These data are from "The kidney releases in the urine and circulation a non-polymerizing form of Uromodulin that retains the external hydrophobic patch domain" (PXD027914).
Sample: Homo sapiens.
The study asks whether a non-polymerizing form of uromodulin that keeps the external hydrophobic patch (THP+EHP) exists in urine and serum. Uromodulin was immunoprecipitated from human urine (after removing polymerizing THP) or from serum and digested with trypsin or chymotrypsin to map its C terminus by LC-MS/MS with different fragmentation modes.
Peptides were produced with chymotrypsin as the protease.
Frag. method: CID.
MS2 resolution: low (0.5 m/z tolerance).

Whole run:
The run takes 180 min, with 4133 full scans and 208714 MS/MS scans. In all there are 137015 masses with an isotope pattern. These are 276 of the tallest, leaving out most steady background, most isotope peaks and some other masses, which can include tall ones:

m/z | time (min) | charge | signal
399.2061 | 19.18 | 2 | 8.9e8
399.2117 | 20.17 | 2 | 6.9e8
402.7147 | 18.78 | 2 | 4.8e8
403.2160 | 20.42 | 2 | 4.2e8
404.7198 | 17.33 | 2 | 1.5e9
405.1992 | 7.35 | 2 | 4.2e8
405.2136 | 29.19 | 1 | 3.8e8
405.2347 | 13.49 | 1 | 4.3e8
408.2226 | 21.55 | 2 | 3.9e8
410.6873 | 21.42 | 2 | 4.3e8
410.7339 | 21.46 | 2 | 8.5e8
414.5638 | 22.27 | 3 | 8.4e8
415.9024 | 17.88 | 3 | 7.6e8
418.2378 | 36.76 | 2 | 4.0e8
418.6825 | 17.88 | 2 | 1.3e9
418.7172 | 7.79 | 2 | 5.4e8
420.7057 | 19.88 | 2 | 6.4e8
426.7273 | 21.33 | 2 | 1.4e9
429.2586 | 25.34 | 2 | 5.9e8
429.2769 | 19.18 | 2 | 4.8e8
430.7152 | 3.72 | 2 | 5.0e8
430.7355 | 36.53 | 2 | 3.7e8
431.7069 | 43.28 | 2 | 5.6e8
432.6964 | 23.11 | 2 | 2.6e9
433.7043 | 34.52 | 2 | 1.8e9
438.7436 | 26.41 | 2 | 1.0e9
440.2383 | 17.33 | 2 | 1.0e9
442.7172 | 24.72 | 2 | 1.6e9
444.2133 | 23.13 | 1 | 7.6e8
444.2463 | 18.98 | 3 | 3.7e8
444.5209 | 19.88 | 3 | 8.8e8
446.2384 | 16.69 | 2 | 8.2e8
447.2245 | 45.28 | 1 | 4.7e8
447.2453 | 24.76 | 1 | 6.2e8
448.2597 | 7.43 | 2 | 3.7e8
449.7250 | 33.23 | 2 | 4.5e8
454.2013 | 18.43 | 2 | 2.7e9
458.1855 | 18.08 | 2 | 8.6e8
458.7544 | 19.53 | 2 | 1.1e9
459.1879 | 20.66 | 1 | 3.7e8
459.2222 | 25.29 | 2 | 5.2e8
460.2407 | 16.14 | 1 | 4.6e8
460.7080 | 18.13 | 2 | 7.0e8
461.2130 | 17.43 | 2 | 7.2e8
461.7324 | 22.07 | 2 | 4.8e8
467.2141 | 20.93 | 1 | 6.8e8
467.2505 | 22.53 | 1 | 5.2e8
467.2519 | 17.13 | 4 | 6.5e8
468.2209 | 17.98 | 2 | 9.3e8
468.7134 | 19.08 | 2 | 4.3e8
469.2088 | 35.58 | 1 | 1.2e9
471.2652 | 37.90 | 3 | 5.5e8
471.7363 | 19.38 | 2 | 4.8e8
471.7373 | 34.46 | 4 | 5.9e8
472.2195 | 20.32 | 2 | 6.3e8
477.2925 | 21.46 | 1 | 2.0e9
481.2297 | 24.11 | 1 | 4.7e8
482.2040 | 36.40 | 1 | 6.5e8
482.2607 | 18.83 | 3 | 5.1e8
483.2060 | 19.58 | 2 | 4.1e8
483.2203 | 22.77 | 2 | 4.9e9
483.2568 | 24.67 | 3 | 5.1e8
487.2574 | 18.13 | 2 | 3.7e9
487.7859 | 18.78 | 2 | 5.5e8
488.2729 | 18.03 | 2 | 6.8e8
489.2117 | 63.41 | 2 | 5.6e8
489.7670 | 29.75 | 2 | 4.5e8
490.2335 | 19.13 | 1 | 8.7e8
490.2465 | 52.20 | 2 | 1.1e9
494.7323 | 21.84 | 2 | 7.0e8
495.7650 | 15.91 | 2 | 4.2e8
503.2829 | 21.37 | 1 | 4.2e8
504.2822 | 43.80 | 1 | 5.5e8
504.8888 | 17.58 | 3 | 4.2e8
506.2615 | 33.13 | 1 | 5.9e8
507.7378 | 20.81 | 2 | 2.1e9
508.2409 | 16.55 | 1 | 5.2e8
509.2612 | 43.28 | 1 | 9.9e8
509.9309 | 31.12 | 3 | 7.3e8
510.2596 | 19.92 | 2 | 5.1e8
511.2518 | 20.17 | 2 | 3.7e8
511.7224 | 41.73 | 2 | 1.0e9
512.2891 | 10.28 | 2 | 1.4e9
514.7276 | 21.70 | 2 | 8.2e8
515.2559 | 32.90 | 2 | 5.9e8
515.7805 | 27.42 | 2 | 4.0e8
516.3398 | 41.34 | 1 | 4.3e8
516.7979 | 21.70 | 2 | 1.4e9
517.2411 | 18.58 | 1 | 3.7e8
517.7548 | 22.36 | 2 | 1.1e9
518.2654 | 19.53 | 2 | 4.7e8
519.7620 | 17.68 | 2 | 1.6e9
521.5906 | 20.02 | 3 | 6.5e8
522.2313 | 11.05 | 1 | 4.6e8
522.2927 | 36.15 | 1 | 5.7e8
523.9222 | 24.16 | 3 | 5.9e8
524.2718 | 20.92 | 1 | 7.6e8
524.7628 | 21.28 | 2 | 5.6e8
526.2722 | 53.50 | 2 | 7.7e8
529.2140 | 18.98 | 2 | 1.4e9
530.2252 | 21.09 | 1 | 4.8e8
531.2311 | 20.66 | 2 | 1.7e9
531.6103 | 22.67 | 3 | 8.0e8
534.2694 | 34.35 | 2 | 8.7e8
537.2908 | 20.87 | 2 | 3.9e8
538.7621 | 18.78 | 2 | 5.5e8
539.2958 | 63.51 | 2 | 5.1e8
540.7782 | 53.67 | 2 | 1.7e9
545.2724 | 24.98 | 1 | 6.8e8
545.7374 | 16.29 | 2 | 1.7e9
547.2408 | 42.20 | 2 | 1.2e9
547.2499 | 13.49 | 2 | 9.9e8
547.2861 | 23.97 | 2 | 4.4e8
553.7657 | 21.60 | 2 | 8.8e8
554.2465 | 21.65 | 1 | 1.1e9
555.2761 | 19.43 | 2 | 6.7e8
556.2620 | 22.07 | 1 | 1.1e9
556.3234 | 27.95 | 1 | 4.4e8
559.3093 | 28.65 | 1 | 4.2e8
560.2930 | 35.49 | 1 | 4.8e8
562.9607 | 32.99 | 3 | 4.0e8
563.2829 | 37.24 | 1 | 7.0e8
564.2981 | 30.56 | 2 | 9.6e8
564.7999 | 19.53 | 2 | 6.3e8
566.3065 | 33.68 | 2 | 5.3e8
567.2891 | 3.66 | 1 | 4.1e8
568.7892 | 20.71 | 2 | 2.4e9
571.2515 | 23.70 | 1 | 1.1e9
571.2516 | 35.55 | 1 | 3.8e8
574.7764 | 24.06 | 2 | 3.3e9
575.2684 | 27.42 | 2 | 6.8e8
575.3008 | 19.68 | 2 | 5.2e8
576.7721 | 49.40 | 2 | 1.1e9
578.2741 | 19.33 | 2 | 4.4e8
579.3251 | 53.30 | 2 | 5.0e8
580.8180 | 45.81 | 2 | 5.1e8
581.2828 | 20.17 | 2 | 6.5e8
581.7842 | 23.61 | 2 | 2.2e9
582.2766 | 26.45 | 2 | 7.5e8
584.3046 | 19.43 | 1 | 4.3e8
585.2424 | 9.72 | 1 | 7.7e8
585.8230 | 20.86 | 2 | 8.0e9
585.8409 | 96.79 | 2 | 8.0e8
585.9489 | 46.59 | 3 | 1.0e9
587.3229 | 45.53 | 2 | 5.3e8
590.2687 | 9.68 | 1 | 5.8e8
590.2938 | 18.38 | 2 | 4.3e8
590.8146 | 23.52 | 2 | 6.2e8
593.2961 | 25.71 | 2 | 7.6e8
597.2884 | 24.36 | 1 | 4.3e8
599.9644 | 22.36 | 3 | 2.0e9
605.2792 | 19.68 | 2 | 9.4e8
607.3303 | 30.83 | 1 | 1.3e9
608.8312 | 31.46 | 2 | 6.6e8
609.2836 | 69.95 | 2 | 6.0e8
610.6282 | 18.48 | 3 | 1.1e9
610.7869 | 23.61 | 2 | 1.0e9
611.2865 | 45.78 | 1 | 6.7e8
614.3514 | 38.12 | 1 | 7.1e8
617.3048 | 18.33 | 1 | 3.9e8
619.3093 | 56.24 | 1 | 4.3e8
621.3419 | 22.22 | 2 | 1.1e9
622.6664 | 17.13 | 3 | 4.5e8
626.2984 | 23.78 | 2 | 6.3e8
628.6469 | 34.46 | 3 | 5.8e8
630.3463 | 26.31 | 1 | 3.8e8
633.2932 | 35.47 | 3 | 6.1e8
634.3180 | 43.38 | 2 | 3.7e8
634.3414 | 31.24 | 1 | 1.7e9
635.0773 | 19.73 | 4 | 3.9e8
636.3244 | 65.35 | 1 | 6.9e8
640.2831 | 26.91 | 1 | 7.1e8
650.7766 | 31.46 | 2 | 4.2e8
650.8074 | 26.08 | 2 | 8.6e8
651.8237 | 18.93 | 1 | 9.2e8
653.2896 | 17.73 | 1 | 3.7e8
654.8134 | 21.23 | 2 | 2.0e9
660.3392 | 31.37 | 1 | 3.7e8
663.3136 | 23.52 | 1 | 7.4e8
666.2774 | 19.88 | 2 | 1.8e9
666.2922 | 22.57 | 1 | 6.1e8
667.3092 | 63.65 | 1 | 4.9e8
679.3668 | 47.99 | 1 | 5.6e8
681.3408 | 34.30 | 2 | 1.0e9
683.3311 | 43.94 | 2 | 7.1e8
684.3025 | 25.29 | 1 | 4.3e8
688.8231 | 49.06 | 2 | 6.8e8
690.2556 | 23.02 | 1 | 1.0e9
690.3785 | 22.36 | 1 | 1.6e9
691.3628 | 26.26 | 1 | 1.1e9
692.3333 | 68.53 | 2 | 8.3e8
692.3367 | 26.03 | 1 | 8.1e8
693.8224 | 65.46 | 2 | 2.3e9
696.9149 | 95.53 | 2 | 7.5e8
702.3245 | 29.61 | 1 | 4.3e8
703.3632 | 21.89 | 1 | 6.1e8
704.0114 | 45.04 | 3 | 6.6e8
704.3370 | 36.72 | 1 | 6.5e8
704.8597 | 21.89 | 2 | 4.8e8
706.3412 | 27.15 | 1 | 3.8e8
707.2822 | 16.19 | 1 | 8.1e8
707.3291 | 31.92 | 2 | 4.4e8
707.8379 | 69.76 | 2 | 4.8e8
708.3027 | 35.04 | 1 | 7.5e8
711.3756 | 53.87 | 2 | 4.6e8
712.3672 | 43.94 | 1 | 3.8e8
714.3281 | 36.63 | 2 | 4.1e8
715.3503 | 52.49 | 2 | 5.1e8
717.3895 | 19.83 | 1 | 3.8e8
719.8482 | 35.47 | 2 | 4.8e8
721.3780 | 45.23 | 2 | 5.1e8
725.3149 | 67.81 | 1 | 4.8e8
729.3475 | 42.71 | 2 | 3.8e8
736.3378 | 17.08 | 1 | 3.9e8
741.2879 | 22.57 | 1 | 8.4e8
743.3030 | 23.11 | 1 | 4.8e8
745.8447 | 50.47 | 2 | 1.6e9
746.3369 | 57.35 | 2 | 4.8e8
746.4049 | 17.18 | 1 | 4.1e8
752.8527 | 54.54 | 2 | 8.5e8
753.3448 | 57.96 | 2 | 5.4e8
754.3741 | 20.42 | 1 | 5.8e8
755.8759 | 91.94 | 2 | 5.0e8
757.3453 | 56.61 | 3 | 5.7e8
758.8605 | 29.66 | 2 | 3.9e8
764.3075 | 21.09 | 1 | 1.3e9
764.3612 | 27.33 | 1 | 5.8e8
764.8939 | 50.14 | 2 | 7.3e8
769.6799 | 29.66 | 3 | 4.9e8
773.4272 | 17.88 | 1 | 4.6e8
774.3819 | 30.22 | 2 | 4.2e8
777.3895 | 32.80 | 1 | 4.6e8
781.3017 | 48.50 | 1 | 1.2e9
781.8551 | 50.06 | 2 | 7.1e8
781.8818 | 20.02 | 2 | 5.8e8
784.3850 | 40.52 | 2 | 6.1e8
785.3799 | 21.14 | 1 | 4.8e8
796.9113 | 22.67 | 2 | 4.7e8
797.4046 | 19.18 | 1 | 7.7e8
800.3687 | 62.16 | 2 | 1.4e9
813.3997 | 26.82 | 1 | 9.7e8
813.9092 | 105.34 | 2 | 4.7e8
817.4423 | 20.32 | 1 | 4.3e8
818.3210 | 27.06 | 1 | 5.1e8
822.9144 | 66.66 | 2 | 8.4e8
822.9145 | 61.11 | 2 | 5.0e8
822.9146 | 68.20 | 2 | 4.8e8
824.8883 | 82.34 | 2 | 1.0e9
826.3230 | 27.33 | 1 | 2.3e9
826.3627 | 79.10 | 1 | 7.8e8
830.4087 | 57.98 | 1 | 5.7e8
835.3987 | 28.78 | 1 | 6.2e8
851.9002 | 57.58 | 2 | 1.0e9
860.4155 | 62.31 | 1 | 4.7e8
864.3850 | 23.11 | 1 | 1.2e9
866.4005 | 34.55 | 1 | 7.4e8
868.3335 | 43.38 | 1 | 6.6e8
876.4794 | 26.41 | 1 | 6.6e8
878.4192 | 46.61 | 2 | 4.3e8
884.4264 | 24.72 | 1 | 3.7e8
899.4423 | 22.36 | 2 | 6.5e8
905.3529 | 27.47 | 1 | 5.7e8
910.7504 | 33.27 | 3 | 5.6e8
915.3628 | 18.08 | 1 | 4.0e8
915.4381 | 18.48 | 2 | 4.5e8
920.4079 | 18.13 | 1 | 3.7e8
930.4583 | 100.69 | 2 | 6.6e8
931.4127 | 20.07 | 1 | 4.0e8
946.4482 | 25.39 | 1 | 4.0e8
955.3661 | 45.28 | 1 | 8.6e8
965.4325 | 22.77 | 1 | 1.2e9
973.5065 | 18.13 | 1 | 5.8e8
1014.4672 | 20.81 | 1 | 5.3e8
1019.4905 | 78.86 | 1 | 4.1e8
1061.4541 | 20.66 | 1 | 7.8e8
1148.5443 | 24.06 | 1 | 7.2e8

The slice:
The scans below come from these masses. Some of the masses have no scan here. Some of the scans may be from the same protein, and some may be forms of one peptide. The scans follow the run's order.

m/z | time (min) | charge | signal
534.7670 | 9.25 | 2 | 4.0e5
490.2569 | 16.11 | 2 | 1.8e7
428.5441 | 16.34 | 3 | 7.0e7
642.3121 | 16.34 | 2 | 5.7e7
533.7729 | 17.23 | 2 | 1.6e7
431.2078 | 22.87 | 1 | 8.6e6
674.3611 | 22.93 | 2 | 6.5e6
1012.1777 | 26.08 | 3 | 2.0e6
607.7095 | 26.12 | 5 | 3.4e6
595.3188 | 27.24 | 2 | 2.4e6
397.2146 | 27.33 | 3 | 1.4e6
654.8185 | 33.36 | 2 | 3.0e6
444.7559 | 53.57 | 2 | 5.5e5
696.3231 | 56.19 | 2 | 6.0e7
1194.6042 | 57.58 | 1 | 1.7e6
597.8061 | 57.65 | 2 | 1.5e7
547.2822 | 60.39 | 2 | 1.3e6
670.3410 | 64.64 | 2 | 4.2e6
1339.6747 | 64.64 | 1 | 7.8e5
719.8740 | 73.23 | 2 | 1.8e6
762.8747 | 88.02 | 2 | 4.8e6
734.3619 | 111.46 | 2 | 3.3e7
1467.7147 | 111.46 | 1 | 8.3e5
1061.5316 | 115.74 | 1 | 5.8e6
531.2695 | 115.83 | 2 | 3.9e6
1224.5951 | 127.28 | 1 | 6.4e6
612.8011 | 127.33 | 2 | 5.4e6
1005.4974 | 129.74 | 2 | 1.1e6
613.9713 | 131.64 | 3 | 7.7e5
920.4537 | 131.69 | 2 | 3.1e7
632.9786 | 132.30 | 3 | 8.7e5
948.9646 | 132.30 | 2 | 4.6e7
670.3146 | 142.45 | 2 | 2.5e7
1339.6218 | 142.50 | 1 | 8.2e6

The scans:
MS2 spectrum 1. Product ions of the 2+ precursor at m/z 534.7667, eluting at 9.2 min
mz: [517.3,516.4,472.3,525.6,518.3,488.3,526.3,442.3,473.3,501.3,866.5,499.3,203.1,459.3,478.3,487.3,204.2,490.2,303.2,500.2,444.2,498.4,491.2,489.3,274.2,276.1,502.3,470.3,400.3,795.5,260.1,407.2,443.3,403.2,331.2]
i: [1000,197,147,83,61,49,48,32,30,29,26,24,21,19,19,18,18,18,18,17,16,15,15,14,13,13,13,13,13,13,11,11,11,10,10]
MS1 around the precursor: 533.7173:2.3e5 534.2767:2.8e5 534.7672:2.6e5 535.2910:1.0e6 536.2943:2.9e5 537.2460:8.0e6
Rank 1: IC[Carbamidomethyl]NVNHKPS
Confidence: strong
Peak annotations: 203.1 = y2, 525.6 = parent-H2O(2+), 866.5 = b7

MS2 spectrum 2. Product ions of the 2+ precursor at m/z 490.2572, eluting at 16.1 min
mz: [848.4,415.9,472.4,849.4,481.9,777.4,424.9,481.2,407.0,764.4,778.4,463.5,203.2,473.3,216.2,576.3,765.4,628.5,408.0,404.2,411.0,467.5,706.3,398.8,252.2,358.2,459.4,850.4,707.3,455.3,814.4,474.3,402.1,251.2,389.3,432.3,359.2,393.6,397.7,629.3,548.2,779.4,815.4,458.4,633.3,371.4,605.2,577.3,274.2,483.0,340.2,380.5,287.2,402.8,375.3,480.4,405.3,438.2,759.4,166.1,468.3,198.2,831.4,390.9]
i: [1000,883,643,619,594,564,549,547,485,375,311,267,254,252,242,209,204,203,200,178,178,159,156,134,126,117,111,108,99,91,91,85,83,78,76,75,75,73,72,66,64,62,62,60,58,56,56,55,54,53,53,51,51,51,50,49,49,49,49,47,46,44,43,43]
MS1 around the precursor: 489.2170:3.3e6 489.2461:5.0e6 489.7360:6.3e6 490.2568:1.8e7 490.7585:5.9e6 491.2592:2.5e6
Rank 1: SKSTSGGTAAL
Confidence: very strong
Peak annotations: 198.2 = b2-H2O, 203.2 = y2, 216.2 = b2, 274.2 = y3, 358.2 = y4-NH3, 375.3 = y4, 404.2 = b4, 405.3 = b4 iso1, 424.9 = b10(2+), 432.3 = y5, 481.2 = parent-H2O(2+), 548.2 = b6, 576.3 = y7, 605.2 = b7, 706.3 = b8, 759.4 = b9-H2O, 764.4 = y9, 765.4 = y9 iso1, 777.4 = b9, 778.4 = b9 iso1, 831.4 = b10-NH3, 848.4 = b10, 849.4 = b10 iso1

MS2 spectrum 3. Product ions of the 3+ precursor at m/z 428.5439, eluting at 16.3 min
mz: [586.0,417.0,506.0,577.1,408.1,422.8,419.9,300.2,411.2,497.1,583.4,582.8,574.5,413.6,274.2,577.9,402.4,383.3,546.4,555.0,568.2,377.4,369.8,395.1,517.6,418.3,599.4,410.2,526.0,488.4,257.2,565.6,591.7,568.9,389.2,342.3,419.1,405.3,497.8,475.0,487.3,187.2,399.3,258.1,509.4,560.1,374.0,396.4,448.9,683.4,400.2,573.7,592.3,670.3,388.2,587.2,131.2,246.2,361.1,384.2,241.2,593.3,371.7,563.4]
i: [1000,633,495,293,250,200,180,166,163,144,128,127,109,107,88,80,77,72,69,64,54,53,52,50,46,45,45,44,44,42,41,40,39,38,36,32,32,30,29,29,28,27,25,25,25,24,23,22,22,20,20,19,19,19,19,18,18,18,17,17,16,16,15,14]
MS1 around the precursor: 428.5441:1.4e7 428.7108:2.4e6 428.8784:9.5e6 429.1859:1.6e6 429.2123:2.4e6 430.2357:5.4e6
Rank 1: IC[Carbamidomethyl]NVNHKPSNT
Confidence: very strong
Peak annotations: 274.2 = b2, 342.3 = y6(2+), 369.8 = b6(2+), 399.3 = y7(2+), 422.8 = parent-H2O(3+), 448.9 = y8(2+), 487.3 = b4, 506.0 = y9(2+), 546.4 = y5, 582.8 = b10(2+), 586.0 = y10(2+), 683.4 = y6

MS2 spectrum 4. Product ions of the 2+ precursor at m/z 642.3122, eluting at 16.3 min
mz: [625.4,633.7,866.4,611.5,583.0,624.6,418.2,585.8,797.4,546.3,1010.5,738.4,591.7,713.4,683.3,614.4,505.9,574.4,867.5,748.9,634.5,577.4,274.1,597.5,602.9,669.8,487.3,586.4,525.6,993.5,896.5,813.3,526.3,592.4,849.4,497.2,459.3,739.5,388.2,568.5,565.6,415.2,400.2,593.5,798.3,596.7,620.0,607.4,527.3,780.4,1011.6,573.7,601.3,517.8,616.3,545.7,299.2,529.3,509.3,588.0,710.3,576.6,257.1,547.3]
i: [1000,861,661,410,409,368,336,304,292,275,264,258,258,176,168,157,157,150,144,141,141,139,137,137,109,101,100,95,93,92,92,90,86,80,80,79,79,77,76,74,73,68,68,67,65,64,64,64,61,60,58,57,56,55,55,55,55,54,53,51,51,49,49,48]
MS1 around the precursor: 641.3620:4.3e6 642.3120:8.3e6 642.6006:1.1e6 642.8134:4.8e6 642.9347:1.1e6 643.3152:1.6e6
The same neutral mass as scan 3, in a different charge state and at about the same time. Recurring here: scan 3's b2, b4, b10(2+), y5, y6, y9(2+) and y10(2+).
Rank 1: IC[Carbamidomethyl]NVNHKPSNT
Confidence: very strong
Peak annotations: 257.1 = b2-NH3, 274.1 = b2, 388.2 = b3, 400.2 = y4-H2O, 418.2 = y4, 459.3 = a4, 487.3 = b4, 505.9 = y9(2+), 529.3 = y5-NH3, 546.3 = y5, 547.3 = y5 iso1, 583.0 = b10(2+), 585.8 = y10(2+), 601.3 = b5, 633.7 = parent-H2O(2+), 683.3 = y6, 710.3 = a6, 738.4 = b6, 739.5 = b6 iso1, 780.4 = y7-NH3, 797.4 = y7, 798.3 = y7 iso1, 849.4 = b7-NH3, 866.4 = b7, 867.5 = b7 iso1, 896.5 = y8, 993.5 = y9-NH3, 1010.5 = y9, 1011.6 = y9 iso1

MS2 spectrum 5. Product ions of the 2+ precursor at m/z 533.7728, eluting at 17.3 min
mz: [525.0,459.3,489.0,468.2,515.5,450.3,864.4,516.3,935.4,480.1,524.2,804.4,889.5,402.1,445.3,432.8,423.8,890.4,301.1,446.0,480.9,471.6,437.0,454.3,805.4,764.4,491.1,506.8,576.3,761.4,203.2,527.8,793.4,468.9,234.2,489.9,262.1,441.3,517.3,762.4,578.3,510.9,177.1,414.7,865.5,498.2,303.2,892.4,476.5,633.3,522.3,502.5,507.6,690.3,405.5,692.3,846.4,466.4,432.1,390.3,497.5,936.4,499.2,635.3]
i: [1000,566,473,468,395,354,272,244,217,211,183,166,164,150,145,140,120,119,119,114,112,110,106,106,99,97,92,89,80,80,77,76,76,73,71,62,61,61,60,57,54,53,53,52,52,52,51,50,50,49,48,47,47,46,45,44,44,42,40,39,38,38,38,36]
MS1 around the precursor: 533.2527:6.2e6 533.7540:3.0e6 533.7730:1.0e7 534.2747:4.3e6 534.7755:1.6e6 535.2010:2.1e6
Compared with scan 2, the neutral mass is about 87.03 Da heavier. Shared peaks include scan 2's y2, y5, y7 and y9. Shifted by that mass: scan 2's b2 to 303.2 (b3 here), b4 to 491.1 (b5 here), b6 to 635.3 (b7 here), b7 to 692.3 (b8 here), b8 to 793.4 (b9 here).
Rank 1: SSKSTSGGTAAL
Confidence: very strong
Peak annotations: 203.2 = y2, 303.2 = b3, 390.3 = b4, 432.1 = y5, 432.8 = b10(2+), 468.2 = b11(2+), 489.0 = y6, 489.9 = y6 iso1, 491.1 = b5, 525.0 = parent-H2O(2+), 576.3 = y7, 578.3 = b6, 635.3 = b7, 692.3 = b8, 764.4 = y9, 793.4 = b9, 846.4 = b10-H2O, 864.4 = b10, 865.5 = b10 iso1, 892.4 = y10, 935.4 = b11, 936.4 = b11 iso1

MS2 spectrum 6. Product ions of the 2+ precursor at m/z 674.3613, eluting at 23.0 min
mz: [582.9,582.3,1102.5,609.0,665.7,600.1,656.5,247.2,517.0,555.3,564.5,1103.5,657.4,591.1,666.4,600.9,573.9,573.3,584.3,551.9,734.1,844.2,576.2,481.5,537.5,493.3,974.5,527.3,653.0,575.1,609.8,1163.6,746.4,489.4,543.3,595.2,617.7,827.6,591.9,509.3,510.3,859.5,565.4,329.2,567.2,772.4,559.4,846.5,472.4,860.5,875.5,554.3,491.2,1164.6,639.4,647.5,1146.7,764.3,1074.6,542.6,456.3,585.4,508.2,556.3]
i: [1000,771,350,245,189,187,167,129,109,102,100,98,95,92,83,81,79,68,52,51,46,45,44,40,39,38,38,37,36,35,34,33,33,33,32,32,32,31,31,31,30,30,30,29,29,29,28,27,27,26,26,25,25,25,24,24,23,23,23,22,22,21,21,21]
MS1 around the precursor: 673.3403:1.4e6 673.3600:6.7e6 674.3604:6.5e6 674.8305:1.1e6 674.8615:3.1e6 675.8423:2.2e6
Relative to scan 5, the neutral mass is about 281.18 Da heavier. Shared peaks include that scan's y6, y7 and y9. Moved by the same mass: that scan's b3 to 584.3 (b6 here), b5 to 772.4 (b8 here), b6 to 859.5 (b9 here), b9 to 1074.6 (b12 here).
Rank 1: LAPSSKSTSGGTAAL
Confidence: very strong
Peak annotations: 456.3 = b5, 489.4 = y6, 564.5 = b13-H2O(2+), 567.2 = b6-NH3, 576.2 = y7, 582.3 = y13(2+), 584.3 = b6, 585.4 = b6 iso1, 609.0 = b14(2+) or y14-H2O(2+), 746.4 = y9-H2O, 764.3 = y9, 772.4 = b8, 859.5 = b9, 875.5 = y10-NH3, 1074.6 = b12, 1163.6 = y13, 1164.6 = y13 iso1

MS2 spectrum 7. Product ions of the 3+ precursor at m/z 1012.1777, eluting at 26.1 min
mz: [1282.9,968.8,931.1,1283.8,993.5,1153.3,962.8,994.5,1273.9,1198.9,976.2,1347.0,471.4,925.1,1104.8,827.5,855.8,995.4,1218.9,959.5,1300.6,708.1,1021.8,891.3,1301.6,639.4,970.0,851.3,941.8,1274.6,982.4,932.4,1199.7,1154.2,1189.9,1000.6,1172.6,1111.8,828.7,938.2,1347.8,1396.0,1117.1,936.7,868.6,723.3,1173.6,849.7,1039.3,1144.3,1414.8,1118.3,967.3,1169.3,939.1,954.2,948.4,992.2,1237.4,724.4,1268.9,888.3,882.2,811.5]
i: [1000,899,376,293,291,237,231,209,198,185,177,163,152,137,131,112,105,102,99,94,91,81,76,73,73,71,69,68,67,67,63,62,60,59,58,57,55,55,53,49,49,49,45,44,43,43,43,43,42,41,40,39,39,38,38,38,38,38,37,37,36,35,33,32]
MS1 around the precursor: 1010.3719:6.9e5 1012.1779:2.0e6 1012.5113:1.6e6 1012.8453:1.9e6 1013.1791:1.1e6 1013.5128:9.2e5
Rank 1: KVDKKVEPKSC[Carbamidomethyl]DKTHTC[Carbamidomethyl]PPC[Carbamidomethyl]PAPELL
Confidence: very strong
Peak annotations: 471.4 = y4 or b4, 639.4 = y6, 708.1 = b12(2+), 827.5 = b7, 828.7 = b7 iso1, 855.8 = y22(3+) or b22(3+), 868.6 = y15(2+), 931.1 = b24(3+), 941.8 = b16(2+), 948.4 = y16(2+), 968.8 = b25(3+), 992.2 = y17(2+), 993.5 = y9, 994.5 = y9 iso1, 1104.8 = y19(2+), 1169.3 = y20(2+), 1198.9 = b20(2+), 1218.9 = y21(2+), 1273.9 = b22-H2O(2+) or y22-H2O(2+), 1282.9 = y22(2+) or b22(2+), 1347.0 = y23(2+), 1414.8 = b12

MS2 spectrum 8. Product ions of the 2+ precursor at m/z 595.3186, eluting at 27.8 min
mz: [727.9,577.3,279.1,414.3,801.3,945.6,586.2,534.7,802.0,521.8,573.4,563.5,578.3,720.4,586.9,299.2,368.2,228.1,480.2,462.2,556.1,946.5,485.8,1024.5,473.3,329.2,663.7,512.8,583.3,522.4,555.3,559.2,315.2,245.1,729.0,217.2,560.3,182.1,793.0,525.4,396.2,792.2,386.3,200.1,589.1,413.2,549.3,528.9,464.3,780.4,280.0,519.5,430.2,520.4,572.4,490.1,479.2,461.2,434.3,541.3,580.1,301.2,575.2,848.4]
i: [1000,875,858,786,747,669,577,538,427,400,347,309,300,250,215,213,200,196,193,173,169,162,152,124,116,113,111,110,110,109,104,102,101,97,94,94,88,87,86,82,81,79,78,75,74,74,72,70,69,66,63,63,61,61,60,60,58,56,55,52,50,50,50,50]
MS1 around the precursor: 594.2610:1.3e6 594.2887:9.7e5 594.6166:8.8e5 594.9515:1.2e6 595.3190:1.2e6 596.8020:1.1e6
Rank 1: FPPKPKDTLM[Oxidation]
Confidence: very strong
Peak annotations: 217.2 = a2, 245.1 = b2, 279.1 = y2, 473.3 = y8(2+), 512.8 = y9-H2O(2+) or b9(2+), 521.8 = y9(2+), 549.3 = b5-H2O, 586.2 = parent-H2O(2+), 720.4 = y6, 848.4 = y7, 945.6 = y8, 946.5 = y8 iso1, 1024.5 = b9

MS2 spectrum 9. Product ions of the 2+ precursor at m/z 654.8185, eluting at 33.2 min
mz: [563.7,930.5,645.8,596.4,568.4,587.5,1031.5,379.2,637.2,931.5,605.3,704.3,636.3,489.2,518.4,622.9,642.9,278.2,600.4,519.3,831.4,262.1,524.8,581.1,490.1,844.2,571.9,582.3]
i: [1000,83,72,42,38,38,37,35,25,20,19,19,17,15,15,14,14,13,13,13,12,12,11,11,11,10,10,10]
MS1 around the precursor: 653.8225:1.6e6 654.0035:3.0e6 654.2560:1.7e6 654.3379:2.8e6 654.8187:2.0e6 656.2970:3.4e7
Rank 1: M[Oxidation]ISRTPEVTC[Carbamidomethyl]V
Confidence: very strong
Peak annotations: 379.2 = y3, 596.4 = b10(2+), 605.3 = b5, 645.8 = parent-H2O(2+), 831.4 = b7, 930.5 = b8, 931.5 = b8 iso1

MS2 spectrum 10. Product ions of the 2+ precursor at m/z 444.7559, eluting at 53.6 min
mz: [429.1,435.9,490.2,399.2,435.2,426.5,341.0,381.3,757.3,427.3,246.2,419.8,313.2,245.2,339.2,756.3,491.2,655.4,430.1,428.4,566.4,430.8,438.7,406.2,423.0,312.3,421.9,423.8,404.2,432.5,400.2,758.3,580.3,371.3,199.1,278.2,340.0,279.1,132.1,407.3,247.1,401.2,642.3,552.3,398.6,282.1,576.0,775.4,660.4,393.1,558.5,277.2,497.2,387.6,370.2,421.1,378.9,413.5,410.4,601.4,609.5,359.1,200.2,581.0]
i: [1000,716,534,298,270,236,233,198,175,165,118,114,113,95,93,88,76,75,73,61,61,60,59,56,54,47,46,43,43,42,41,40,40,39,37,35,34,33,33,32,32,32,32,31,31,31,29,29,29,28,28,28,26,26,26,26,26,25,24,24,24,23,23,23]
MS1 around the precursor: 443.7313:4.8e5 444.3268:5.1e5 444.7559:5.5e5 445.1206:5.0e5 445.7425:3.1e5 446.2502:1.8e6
Rank 1: VVTVPSSSL
Confidence: very strong
Peak annotations: 132.1 = y1, 199.1 = b2, 282.1 = b3-H2O, 381.3 = b4-H2O, 393.1 = y4, 399.2 = b4, 400.2 = b4 iso1, 435.9 = parent-H2O(2+), 490.2 = y5, 491.2 = y5 iso1, 757.3 = b8, 758.3 = b8 iso1

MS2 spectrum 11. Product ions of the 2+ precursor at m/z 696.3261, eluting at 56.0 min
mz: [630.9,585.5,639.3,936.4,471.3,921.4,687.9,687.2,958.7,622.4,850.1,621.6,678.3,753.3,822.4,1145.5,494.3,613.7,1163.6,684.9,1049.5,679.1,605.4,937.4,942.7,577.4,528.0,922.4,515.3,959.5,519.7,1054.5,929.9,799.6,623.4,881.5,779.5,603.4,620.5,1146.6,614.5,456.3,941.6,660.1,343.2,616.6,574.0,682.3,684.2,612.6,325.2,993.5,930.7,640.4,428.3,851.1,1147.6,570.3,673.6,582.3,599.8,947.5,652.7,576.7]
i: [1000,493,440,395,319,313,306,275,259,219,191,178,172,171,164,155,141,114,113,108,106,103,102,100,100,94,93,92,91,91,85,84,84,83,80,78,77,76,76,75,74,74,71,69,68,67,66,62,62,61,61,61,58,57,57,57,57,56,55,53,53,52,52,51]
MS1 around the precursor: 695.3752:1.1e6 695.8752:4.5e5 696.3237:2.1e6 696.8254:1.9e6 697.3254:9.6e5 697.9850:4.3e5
Rank 1: HTC[Carbamidomethyl]PPC[Carbamidomethyl]PAPELL
Confidence: very strong
Peak annotations: 471.3 = y4, 630.9 = b11(2+), 639.3 = y6, 640.4 = y6 iso1, 687.2 = parent-H2O(2+), 753.3 = b6, 822.4 = a7, 921.4 = b8, 922.4 = b8 iso1, 993.5 = y9

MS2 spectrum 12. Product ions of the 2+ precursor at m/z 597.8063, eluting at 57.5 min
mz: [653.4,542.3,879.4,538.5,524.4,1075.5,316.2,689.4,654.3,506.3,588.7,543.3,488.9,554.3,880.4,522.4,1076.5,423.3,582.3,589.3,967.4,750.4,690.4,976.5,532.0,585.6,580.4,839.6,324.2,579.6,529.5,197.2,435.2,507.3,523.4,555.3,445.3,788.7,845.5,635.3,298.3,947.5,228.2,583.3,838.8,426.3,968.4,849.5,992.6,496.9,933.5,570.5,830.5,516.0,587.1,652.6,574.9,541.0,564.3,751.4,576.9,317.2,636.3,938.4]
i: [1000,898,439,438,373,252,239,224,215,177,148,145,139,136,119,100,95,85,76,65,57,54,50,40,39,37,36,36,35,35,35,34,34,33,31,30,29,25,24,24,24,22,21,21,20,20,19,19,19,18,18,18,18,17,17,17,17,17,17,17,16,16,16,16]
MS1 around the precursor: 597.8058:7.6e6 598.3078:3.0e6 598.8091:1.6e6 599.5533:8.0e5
Rank 1: VKDYFPEPVT
Confidence: very strong
Peak annotations: 228.2 = b2, 298.3 = y3-H2O, 316.2 = y3, 445.3 = y4, 488.9 = b8(2+), 506.3 = b4, 507.3 = b4 iso1, 538.5 = b9(2+), 542.3 = y5, 543.3 = y5 iso1, 588.7 = parent-H2O(2+), 635.3 = b5-H2O, 653.4 = b5, 654.3 = b5 iso1, 689.4 = y6, 690.4 = y6 iso1, 750.4 = b6, 751.4 = b6 iso1, 879.4 = b7, 880.4 = b7 iso1, 967.4 = y8, 968.4 = y8 iso1, 976.5 = b8, 1075.5 = b9, 1076.5 = b9 iso1

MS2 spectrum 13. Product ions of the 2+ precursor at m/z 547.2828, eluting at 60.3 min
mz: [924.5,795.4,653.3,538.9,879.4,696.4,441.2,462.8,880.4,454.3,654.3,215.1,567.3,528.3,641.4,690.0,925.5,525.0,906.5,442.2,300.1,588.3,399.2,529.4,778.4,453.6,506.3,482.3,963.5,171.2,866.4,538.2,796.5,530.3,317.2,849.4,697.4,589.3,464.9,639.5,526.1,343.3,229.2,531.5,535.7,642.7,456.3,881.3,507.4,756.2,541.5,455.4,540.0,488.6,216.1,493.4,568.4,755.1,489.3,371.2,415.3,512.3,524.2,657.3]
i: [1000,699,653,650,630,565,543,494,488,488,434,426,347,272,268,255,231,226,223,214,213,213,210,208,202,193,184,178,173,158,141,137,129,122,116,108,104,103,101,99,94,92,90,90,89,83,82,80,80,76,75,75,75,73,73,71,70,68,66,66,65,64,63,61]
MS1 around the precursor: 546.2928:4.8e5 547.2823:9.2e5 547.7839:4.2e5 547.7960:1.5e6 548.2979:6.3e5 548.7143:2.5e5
Compared with scan 12, this peptide measures about 101.05 Da lighter. The peaks in common include scan 12's b4, b5 and b7. Shifted by that mass: scan 12's y3 to 215.1 (y2 here), y5 to 441.2 (y4 here), y6 to 588.3 (y5 here), y8 to 866.4 (y7 here).
Rank 1: VKDYFPEPV
Confidence: very strong
Peak annotations: 215.1 = y2, 343.3 = b3, 441.2 = y4, 442.2 = y4 iso1, 489.3 = b4-NH3, 506.3 = b4, 507.4 = b4 iso1, 538.2 = parent-H2O(2+), 588.3 = y5, 589.3 = y5 iso1, 653.3 = b5, 866.4 = y7, 879.4 = b7

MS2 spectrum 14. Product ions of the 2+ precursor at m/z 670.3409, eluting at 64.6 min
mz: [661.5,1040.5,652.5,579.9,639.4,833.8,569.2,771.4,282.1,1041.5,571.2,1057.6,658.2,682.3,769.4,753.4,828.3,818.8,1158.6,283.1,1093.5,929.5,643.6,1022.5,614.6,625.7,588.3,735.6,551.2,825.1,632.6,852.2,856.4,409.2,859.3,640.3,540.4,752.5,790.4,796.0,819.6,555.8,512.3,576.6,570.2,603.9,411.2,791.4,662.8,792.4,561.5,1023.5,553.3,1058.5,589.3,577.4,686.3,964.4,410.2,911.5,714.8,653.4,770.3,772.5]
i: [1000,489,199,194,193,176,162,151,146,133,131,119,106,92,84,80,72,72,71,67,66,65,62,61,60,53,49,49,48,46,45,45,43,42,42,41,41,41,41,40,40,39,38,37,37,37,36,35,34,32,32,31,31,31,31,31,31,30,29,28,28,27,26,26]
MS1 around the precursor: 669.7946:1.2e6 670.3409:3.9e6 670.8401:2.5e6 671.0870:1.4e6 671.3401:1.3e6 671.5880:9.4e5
Rank 1: VTVPSSSLGTQTY
Confidence: very strong
Peak annotations: 282.1 = b3-H2O, 411.2 = y3, 512.3 = y4, 551.2 = y5-H2O, 553.3 = b6-H2O, 569.2 = y5, 570.2 = y5 iso1, 571.2 = b6, 658.2 = b7, 661.5 = parent-H2O(2+), 682.3 = y6, 753.4 = b8-H2O, 769.4 = y7, 770.3 = y7 iso1, 771.4 = b8, 772.5 = b8 iso1, 856.4 = y8, 911.5 = b10-H2O, 929.5 = b10, 1022.5 = y10-H2O, 1040.5 = y10, 1041.5 = y10 iso1, 1057.6 = b11, 1058.5 = b11 iso1, 1158.6 = b12

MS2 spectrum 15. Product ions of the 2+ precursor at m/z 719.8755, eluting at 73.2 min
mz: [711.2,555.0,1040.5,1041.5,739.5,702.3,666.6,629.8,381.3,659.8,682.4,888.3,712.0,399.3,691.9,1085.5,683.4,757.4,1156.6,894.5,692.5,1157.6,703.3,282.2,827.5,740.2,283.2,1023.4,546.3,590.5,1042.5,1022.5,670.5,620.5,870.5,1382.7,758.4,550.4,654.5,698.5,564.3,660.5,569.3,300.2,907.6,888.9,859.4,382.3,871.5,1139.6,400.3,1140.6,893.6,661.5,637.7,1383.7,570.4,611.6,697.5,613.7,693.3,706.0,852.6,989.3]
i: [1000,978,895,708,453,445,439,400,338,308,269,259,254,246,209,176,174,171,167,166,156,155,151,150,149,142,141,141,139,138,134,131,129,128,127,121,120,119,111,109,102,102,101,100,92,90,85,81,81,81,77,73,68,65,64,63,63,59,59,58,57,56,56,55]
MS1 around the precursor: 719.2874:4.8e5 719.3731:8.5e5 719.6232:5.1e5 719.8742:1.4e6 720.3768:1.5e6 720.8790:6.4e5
Compared with scan 14, this peptide measures about 99.07 Da heavier. Shared peaks include scan 14's y5, y6 and y10. Moved by the same mass: scan 14's b6 to 670.5 (b7 here), b7 to 757.4 (b8 here), b8 to 870.5 (b9 here), b11 to 1156.6 (b12 here).
Rank 1: VVTVPSSSLGTQTY
Confidence: strong
Peak annotations: 282.2 = b3-H2O, 283.2 = y2, 300.2 = b3, 381.3 = b4-H2O, 382.3 = b4-H2O iso1, 399.3 = b4, 400.3 = b4 iso1, 569.3 = y5, 670.5 = b7, 682.4 = y6, 711.2 = parent-H2O(2+), 757.4 = b8, 852.6 = b9-H2O, 870.5 = b9, 871.5 = b9 iso1, 1022.5 = y10-H2O, 1023.4 = y10-NH3, 1040.5 = y10, 1041.5 = y10 iso1, 1139.6 = y11, 1140.6 = y11 iso1, 1156.6 = b12, 1157.6 = b12 iso1

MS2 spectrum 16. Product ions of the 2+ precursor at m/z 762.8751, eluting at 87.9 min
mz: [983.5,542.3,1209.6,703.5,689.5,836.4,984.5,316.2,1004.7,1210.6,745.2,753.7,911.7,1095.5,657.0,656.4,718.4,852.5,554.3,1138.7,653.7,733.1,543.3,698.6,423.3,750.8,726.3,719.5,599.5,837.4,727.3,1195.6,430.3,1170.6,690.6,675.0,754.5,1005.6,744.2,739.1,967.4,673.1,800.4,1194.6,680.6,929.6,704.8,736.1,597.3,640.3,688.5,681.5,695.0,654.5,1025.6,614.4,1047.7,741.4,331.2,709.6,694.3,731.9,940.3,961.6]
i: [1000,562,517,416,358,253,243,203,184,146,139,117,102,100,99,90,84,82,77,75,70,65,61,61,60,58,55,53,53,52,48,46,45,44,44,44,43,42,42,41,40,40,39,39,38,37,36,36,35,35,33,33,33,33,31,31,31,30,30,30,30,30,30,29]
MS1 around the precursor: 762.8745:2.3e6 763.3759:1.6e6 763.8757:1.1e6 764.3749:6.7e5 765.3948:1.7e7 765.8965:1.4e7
Compared with scan 12, this peptide measures about 330.14 Da heavier. Shared peaks include that scan's y3, y5, y6 and y8. Shifted by that mass, divided by the ion's charge: scan 12's b4 to 836.4 (b7 here), b5 to 983.5 (b8 here), b7 to 1209.6 (b10 here), b9(2+) to 703.5 (b12(2+) here).
Rank 1: GC[Carbamidomethyl]LVKDYFPEPVT
Confidence: very strong
Peak annotations: 316.2 = y3, 331.2 = b3, 430.3 = b4, 542.3 = y5, 543.3 = y5 iso1, 656.4 = b6-NH3, 689.5 = y6, 690.6 = y6 iso1, 703.5 = b12(2+), 753.7 = parent-H2O(2+), 836.4 = b7, 837.4 = b7 iso1, 852.5 = y7, 967.4 = y8, 983.5 = b8, 984.5 = b8 iso1, 1095.5 = y9, 1194.6 = y10, 1209.6 = b10, 1210.6 = b10 iso1

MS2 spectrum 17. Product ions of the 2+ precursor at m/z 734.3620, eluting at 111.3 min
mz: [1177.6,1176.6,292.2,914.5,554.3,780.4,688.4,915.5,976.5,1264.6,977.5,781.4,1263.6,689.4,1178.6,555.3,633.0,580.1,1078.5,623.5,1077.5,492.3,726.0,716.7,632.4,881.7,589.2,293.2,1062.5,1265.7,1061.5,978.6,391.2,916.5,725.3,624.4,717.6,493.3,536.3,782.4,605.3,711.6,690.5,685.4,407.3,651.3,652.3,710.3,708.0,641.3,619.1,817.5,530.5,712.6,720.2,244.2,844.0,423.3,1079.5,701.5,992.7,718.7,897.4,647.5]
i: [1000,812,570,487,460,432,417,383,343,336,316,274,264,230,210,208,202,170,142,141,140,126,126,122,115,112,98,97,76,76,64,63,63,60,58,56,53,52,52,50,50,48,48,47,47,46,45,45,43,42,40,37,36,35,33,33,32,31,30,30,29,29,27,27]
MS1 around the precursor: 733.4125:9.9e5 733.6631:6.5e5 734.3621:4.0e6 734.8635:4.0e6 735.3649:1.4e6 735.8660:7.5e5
Rank 1: KDYFPEPVTVSW
Confidence: very strong
Peak annotations: 244.2 = b2, 292.2 = y2, 391.2 = y3, 407.3 = b3, 492.3 = y4, 493.3 = y4 iso1, 536.3 = b4-H2O, 554.3 = b4, 555.3 = b4 iso1, 623.5 = a5 or b11-H2O(2+), 632.4 = b11(2+), 651.3 = b5, 688.4 = y6, 689.4 = y6 iso1, 780.4 = b6, 781.4 = b6 iso1, 817.5 = y7, 914.5 = y8, 976.5 = b8, 1061.5 = y9, 1077.5 = b9, 1176.6 = b10, 1263.6 = b11

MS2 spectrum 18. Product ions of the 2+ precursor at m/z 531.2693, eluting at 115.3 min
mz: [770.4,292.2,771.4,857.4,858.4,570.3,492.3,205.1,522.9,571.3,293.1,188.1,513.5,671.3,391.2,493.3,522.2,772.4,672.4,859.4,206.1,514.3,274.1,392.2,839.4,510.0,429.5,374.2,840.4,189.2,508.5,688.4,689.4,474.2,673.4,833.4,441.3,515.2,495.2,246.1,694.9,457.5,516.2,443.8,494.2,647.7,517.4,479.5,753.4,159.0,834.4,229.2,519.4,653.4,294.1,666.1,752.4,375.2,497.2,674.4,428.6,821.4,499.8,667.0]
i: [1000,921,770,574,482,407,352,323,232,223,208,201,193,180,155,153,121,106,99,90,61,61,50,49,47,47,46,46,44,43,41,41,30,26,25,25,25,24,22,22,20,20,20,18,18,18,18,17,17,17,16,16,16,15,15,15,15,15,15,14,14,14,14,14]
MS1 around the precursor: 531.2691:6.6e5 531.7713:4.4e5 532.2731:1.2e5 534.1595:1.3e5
Compared with scan 17, this peptide measures about 406.19 Da lighter. Recurring here: that scan's y2, y3, y4 and y6. Shifted by that mass: that scan's b6 to 374.2 (b3 here), b8 to 570.3 (b5 here), b9 to 671.3 (b6 here), b10 to 770.4 (b7 here), b11 to 857.4 (b8 here).
Rank 1: FPEPVTVSW
Confidence: very strong
Peak annotations: 205.1 = y1, 274.1 = y2-H2O, 292.2 = y2, 374.2 = b3, 375.2 = b3 iso1, 391.2 = y3, 392.2 = y3 iso1, 474.2 = y4-H2O, 492.3 = y4, 493.3 = y4 iso1, 522.2 = parent-H2O(2+), 570.3 = b5, 671.3 = b6, 672.4 = b6 iso1, 688.4 = y6, 770.4 = b7, 839.4 = b8-H2O, 857.4 = b8

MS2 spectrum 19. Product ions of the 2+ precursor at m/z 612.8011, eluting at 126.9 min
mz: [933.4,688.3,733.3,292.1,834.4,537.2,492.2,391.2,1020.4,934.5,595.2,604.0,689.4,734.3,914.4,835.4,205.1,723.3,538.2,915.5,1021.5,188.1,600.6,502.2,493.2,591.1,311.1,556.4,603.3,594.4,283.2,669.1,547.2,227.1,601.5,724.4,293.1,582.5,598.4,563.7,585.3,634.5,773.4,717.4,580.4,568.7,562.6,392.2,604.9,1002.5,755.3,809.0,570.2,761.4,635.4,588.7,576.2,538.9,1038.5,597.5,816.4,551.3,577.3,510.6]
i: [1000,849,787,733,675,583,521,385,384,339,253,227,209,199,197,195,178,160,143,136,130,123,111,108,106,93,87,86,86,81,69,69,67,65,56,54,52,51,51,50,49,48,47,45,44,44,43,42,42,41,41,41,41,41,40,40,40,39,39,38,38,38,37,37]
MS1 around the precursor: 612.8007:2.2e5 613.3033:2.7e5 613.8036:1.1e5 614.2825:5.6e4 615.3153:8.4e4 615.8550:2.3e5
Relative to scan 18, the neutral mass is about 163.06 Da heavier. Shared peaks include scan 18's y1, y2, y3, y4 and y6. Shifted by that mass: scan 18's b3 to 537.2 (b4 here), b5 to 733.3 (b6 here), b6 to 834.4 (b7 here), b7 to 933.4 (b8 here), b8 to 1020.4 (b9 here).
Rank 1: YFPEPVTVSW
Confidence: very strong
Peak annotations: 188.1 = y1-NH3, 205.1 = y1, 283.2 = a2, 292.1 = y2, 311.1 = b2, 391.2 = y3, 392.2 = y3 iso1, 492.2 = y4, 493.2 = y4 iso1, 537.2 = b4, 538.2 = b4 iso1, 604.0 = parent-H2O(2+), 688.3 = y6, 689.4 = y6 iso1, 733.3 = b6, 734.3 = b6 iso1, 816.4 = b7-H2O, 834.4 = b7, 835.4 = b7 iso1, 914.4 = y8, 933.4 = b8, 934.5 = b8 iso1, 1002.5 = b9-H2O, 1020.4 = b9, 1021.5 = b9 iso1

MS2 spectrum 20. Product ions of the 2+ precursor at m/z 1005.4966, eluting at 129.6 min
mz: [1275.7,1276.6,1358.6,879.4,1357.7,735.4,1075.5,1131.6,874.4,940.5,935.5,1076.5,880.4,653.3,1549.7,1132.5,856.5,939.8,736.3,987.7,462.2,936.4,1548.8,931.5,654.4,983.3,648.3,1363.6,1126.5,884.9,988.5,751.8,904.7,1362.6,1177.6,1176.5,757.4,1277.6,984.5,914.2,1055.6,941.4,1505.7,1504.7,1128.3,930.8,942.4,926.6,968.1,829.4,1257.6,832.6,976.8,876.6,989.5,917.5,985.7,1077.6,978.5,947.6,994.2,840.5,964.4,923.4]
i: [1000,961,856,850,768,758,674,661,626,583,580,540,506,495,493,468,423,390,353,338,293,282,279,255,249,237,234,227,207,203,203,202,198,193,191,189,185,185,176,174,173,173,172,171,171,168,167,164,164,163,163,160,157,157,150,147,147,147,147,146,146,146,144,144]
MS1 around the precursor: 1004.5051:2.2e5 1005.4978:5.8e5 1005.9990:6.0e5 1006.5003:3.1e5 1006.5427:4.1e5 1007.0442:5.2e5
Against scan 12, the neutral mass is about 815.38 Da heavier. The peaks in common include scan 12's b5, b7 and b9. Shifted by that mass: scan 12's y3 to 1131.6 (y11 here), y5 to 1357.7 (y13 here), y6 to 1504.7 (y14 here).
Rank 1: VKDYFPEPVTVSWN[Deamidated]SGAL
Confidence: strong
Peak annotations: 462.2 = y5, 648.3 = y6, 653.3 = b5, 654.4 = b5 iso1, 735.4 = y7, 736.3 = y7 iso1, 832.6 = b14(2+), 879.4 = b7, 880.4 = b7 iso1, 917.5 = y9-H2O, 935.5 = y9, 936.4 = y9 iso1, 1075.5 = b9, 1076.5 = b9 iso1, 1131.6 = y11, 1132.5 = y11 iso1, 1176.5 = b10, 1257.6 = b11-H2O, 1275.7 = b11, 1276.6 = b11 iso1, 1357.7 = y13, 1362.6 = b12, 1504.7 = y14, 1505.7 = y14 iso1, 1548.8 = b13

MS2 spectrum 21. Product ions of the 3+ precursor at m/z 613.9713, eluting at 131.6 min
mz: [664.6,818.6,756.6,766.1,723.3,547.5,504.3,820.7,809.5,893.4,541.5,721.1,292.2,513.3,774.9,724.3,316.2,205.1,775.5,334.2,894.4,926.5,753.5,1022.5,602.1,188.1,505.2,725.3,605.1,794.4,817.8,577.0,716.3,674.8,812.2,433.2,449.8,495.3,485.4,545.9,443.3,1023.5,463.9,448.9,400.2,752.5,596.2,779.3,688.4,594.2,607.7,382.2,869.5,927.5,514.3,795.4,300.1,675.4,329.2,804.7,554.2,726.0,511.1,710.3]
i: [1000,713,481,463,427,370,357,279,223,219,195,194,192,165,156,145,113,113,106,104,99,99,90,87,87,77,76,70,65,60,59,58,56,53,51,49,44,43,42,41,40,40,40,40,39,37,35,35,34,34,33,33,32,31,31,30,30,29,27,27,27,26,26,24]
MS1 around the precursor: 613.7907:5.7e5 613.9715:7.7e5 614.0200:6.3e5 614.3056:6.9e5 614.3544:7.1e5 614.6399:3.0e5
Relative to scan 17, the neutral mass is about 372.18 Da heavier. The peaks in common include that scan's y2 and y6. Shifted by that mass, divided by the ion's charge: that scan's b3 to 779.3 (b6 here), b4 to 926.5 (b7 here), b11(2+) to 818.6 (b14(2+) here).
Rank 1: C[Carbamidomethyl]LVKDYFPEPVTVSW
Confidence: very strong
Peak annotations: 205.1 = y1, 292.2 = y2, 463.9 = b7(2+), 577.0 = b9(2+), 688.4 = y6, 766.1 = b13-H2O(2+), 774.9 = b13(2+) or y13-H2O(2+), 779.3 = b6, 809.5 = b14-H2O(2+), 818.6 = b14(2+), 926.5 = b7, 927.5 = b7 iso1

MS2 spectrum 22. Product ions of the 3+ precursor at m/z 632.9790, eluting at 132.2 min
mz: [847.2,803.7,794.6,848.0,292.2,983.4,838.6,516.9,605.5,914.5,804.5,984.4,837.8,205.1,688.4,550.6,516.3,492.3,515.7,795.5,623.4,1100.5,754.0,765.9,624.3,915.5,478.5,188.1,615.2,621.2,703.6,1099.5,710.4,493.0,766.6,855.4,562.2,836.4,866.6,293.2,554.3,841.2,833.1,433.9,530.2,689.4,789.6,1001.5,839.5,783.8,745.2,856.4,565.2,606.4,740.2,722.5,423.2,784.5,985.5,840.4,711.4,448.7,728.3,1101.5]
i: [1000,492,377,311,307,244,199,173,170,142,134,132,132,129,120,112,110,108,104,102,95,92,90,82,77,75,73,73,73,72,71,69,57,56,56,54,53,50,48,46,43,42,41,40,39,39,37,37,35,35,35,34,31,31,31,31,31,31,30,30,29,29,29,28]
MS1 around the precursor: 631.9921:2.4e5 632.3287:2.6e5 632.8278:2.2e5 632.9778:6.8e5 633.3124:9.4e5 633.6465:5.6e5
Compared with scan 21, the neutral mass is about 57.02 Da heavier. Recurring here: scan 21's y1, y2 and y6. Moved by the same mass, divided by the ion's charge: that scan's b6 to 836.4 (b7 here), b7 to 983.4 (b8 here), b9(2+) to 605.5 (b10(2+) here), b14(2+) to 847.2 (b15(2+) here).
Rank 1: GC[Carbamidomethyl]LVKDYFPEPVTVSW
Confidence: very strong
Peak annotations: 205.1 = y1, 292.2 = y2, 492.3 = y4, 605.5 = b10(2+), 688.4 = y6, 689.4 = y6 iso1, 703.6 = b12(2+), 754.0 = b13(2+), 783.8 = y13(2+), 794.6 = b14-H2O(2+), 803.7 = b14(2+), 836.4 = b7, 847.2 = b15(2+), 914.5 = y8, 915.5 = y8 iso1, 983.4 = b8, 984.4 = b8 iso1

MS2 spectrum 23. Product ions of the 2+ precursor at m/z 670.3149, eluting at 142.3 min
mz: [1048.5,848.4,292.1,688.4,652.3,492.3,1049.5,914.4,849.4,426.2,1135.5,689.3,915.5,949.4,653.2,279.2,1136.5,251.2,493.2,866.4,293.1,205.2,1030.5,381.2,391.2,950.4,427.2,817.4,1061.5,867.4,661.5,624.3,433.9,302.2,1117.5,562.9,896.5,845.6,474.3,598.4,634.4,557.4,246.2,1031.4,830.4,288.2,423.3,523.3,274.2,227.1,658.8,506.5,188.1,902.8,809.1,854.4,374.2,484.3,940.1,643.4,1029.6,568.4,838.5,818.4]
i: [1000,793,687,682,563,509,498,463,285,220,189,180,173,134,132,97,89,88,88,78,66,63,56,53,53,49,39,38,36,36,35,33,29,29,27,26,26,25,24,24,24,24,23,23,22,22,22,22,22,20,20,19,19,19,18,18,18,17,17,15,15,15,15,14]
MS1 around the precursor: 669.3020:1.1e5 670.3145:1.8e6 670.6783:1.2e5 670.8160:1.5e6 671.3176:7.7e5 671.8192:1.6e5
Compared with scan 19, the neutral mass is about 115.03 Da heavier. Shared peaks include that scan's y1, y2, y3, y4, y6 and y8. Moved by the same mass: scan 19's b2 to 426.2 (b3 here), b4 to 652.3 (b5 here), b6 to 848.4 (b7 here), b7 to 949.4 (b8 here), b8 to 1048.5 (b9 here).
Rank 1: DYFPEPVTVSW
Confidence: very strong
Peak annotations: 205.2 = y1, 251.2 = a2, 274.2 = y2-H2O, 279.2 = b2, 292.1 = y2, 391.2 = y3, 426.2 = b3, 427.2 = b3 iso1, 474.3 = y4-H2O, 492.3 = y4, 493.2 = y4 iso1, 523.3 = b4, 624.3 = a5, 634.4 = b5-H2O, 652.3 = b5, 653.2 = b5 iso1, 661.5 = parent-H2O(2+), 688.4 = y6, 689.3 = y6 iso1, 817.4 = y7, 818.4 = y7 iso1, 830.4 = b7-H2O, 848.4 = b7, 849.4 = b7 iso1, 896.5 = y8-H2O, 914.4 = y8, 915.5 = y8 iso1, 949.4 = b8, 950.4 = b8 iso1, 1030.5 = b9-H2O, 1031.4 = b9-H2O iso1, 1048.5 = b9, 1049.5 = b9 iso1, 1061.5 = y9, 1117.5 = b10-H2O, 1135.5 = b10, 1136.5 = b10 iso1

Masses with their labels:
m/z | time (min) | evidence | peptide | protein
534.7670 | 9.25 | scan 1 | IC[Carbamidomethyl]NVNHKPS | Immunoglobulin gamma-1 heavy chain (P0DOX5) (or a close relative)
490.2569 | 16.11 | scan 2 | SKSTSGGTAAL | Immunoglobulin gamma-1 heavy chain (P0DOX5) (or a close relative)
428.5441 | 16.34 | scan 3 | IC[Carbamidomethyl]NVNHKPSNT | Immunoglobulin gamma-1 heavy chain (P0DOX5) (or a close relative)
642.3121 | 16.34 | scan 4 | IC[Carbamidomethyl]NVNHKPSNT | Immunoglobulin gamma-1 heavy chain (P0DOX5) (or a close relative)
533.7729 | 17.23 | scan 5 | SSKSTSGGTAAL | Immunoglobulin gamma-1 heavy chain (P0DOX5) (or a close relative)
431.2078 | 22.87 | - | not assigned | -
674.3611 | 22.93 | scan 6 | LAPSSKSTSGGTAAL | Immunoglobulin gamma-1 heavy chain (P0DOX5) (or a close relative)
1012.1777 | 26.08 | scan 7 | KVDKKVEPKSC[Carbamidomethyl]DKTHTC[Carbamidomethyl]PPC[Carbamidomethyl]PAPELL | Immunoglobulin gamma-1 heavy chain (P0DOX5) (or a close relative)
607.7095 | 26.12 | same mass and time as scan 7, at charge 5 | KVDKKVEPKSC[Carbamidomethyl]DKTHTC[Carbamidomethyl]PPC[Carbamidomethyl]PAPELL | Immunoglobulin gamma-1 heavy chain (P0DOX5) (or a close relative)
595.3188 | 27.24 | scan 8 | FPPKPKDTLM[Oxidation] | Immunoglobulin gamma-1 heavy chain (P0DOX5) (or a close relative)
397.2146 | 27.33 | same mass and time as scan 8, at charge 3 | FPPKPKDTLM[Oxidation] | Immunoglobulin gamma-1 heavy chain (P0DOX5) (or a close relative)
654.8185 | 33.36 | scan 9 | M[Oxidation]ISRTPEVTC[Carbamidomethyl]V | Immunoglobulin gamma-1 heavy chain (P0DOX5) (or a close relative)
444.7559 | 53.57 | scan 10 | VVTVPSSSL | Immunoglobulin gamma-1 heavy chain (P0DOX5) (or a close relative)
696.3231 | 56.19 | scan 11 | HTC[Carbamidomethyl]PPC[Carbamidomethyl]PAPELL | Immunoglobulin gamma-1 heavy chain (P0DOX5) (or a close relative)
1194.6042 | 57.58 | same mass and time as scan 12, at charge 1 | VKDYFPEPVT | Immunoglobulin gamma-1 heavy chain (P0DOX5) (or a close relative)
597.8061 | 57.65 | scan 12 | VKDYFPEPVT | Immunoglobulin gamma-1 heavy chain (P0DOX5) (or a close relative)
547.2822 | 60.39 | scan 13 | VKDYFPEPV | Immunoglobulin gamma-1 heavy chain (P0DOX5) (or a close relative)
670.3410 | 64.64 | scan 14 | VTVPSSSLGTQTY | Immunoglobulin gamma-1 heavy chain (P0DOX5) (or a close relative)
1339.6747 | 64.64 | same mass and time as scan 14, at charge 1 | VTVPSSSLGTQTY | Immunoglobulin gamma-1 heavy chain (P0DOX5) (or a close relative)
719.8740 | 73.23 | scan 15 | VVTVPSSSLGTQTY | Immunoglobulin gamma-1 heavy chain (P0DOX5) (or a close relative)
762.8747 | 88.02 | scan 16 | GC[Carbamidomethyl]LVKDYFPEPVT | Immunoglobulin gamma-1 heavy chain (P0DOX5) (or a close relative)
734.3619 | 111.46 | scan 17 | KDYFPEPVTVSW | Immunoglobulin gamma-1 heavy chain (P0DOX5) (or a close relative)
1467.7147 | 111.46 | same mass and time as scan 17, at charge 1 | KDYFPEPVTVSW | Immunoglobulin gamma-1 heavy chain (P0DOX5) (or a close relative)
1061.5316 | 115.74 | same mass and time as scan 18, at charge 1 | FPEPVTVSW | Immunoglobulin gamma-1 heavy chain (P0DOX5) (or a close relative)
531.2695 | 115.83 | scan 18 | FPEPVTVSW | Immunoglobulin gamma-1 heavy chain (P0DOX5) (or a close relative)
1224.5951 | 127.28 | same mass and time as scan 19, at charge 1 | YFPEPVTVSW | Immunoglobulin gamma-1 heavy chain (P0DOX5) (or a close relative)
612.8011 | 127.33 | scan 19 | YFPEPVTVSW | Immunoglobulin gamma-1 heavy chain (P0DOX5) (or a close relative)
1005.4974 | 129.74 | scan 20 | VKDYFPEPVTVSWN[Deamidated]SGAL | Immunoglobulin gamma-1 heavy chain (P0DOX5) (or a close relative)
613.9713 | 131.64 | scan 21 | C[Carbamidomethyl]LVKDYFPEPVTVSW | Immunoglobulin gamma-1 heavy chain (P0DOX5) (or a close relative)
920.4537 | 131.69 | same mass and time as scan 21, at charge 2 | C[Carbamidomethyl]LVKDYFPEPVTVSW | Immunoglobulin gamma-1 heavy chain (P0DOX5) (or a close relative)
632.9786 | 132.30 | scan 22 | GC[Carbamidomethyl]LVKDYFPEPVTVSW | Immunoglobulin gamma-1 heavy chain (P0DOX5) (or a close relative)
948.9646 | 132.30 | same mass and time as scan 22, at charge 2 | GC[Carbamidomethyl]LVKDYFPEPVTVSW | Immunoglobulin gamma-1 heavy chain (P0DOX5) (or a close relative)
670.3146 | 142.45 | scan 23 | DYFPEPVTVSW | Immunoglobulin gamma-1 heavy chain (P0DOX5) (or a close relative)
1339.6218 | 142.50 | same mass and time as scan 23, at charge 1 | DYFPEPVTVSW | Immunoglobulin gamma-1 heavy chain (P0DOX5) (or a close relative)

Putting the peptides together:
- Scans 1, 2, 3, 4, 5, 6, 7, 8, 9, 10, 11, 12, 13, 14, 15, 16, 17, 18, 19, 20, 21, 22 and 23: 22 peptides of Immunoglobulin gamma-1 heavy chain (P0DOX5). These scans cover residues 130-165, 187-237 and 245-264 of its 449 residues. Each could also come from a close relative.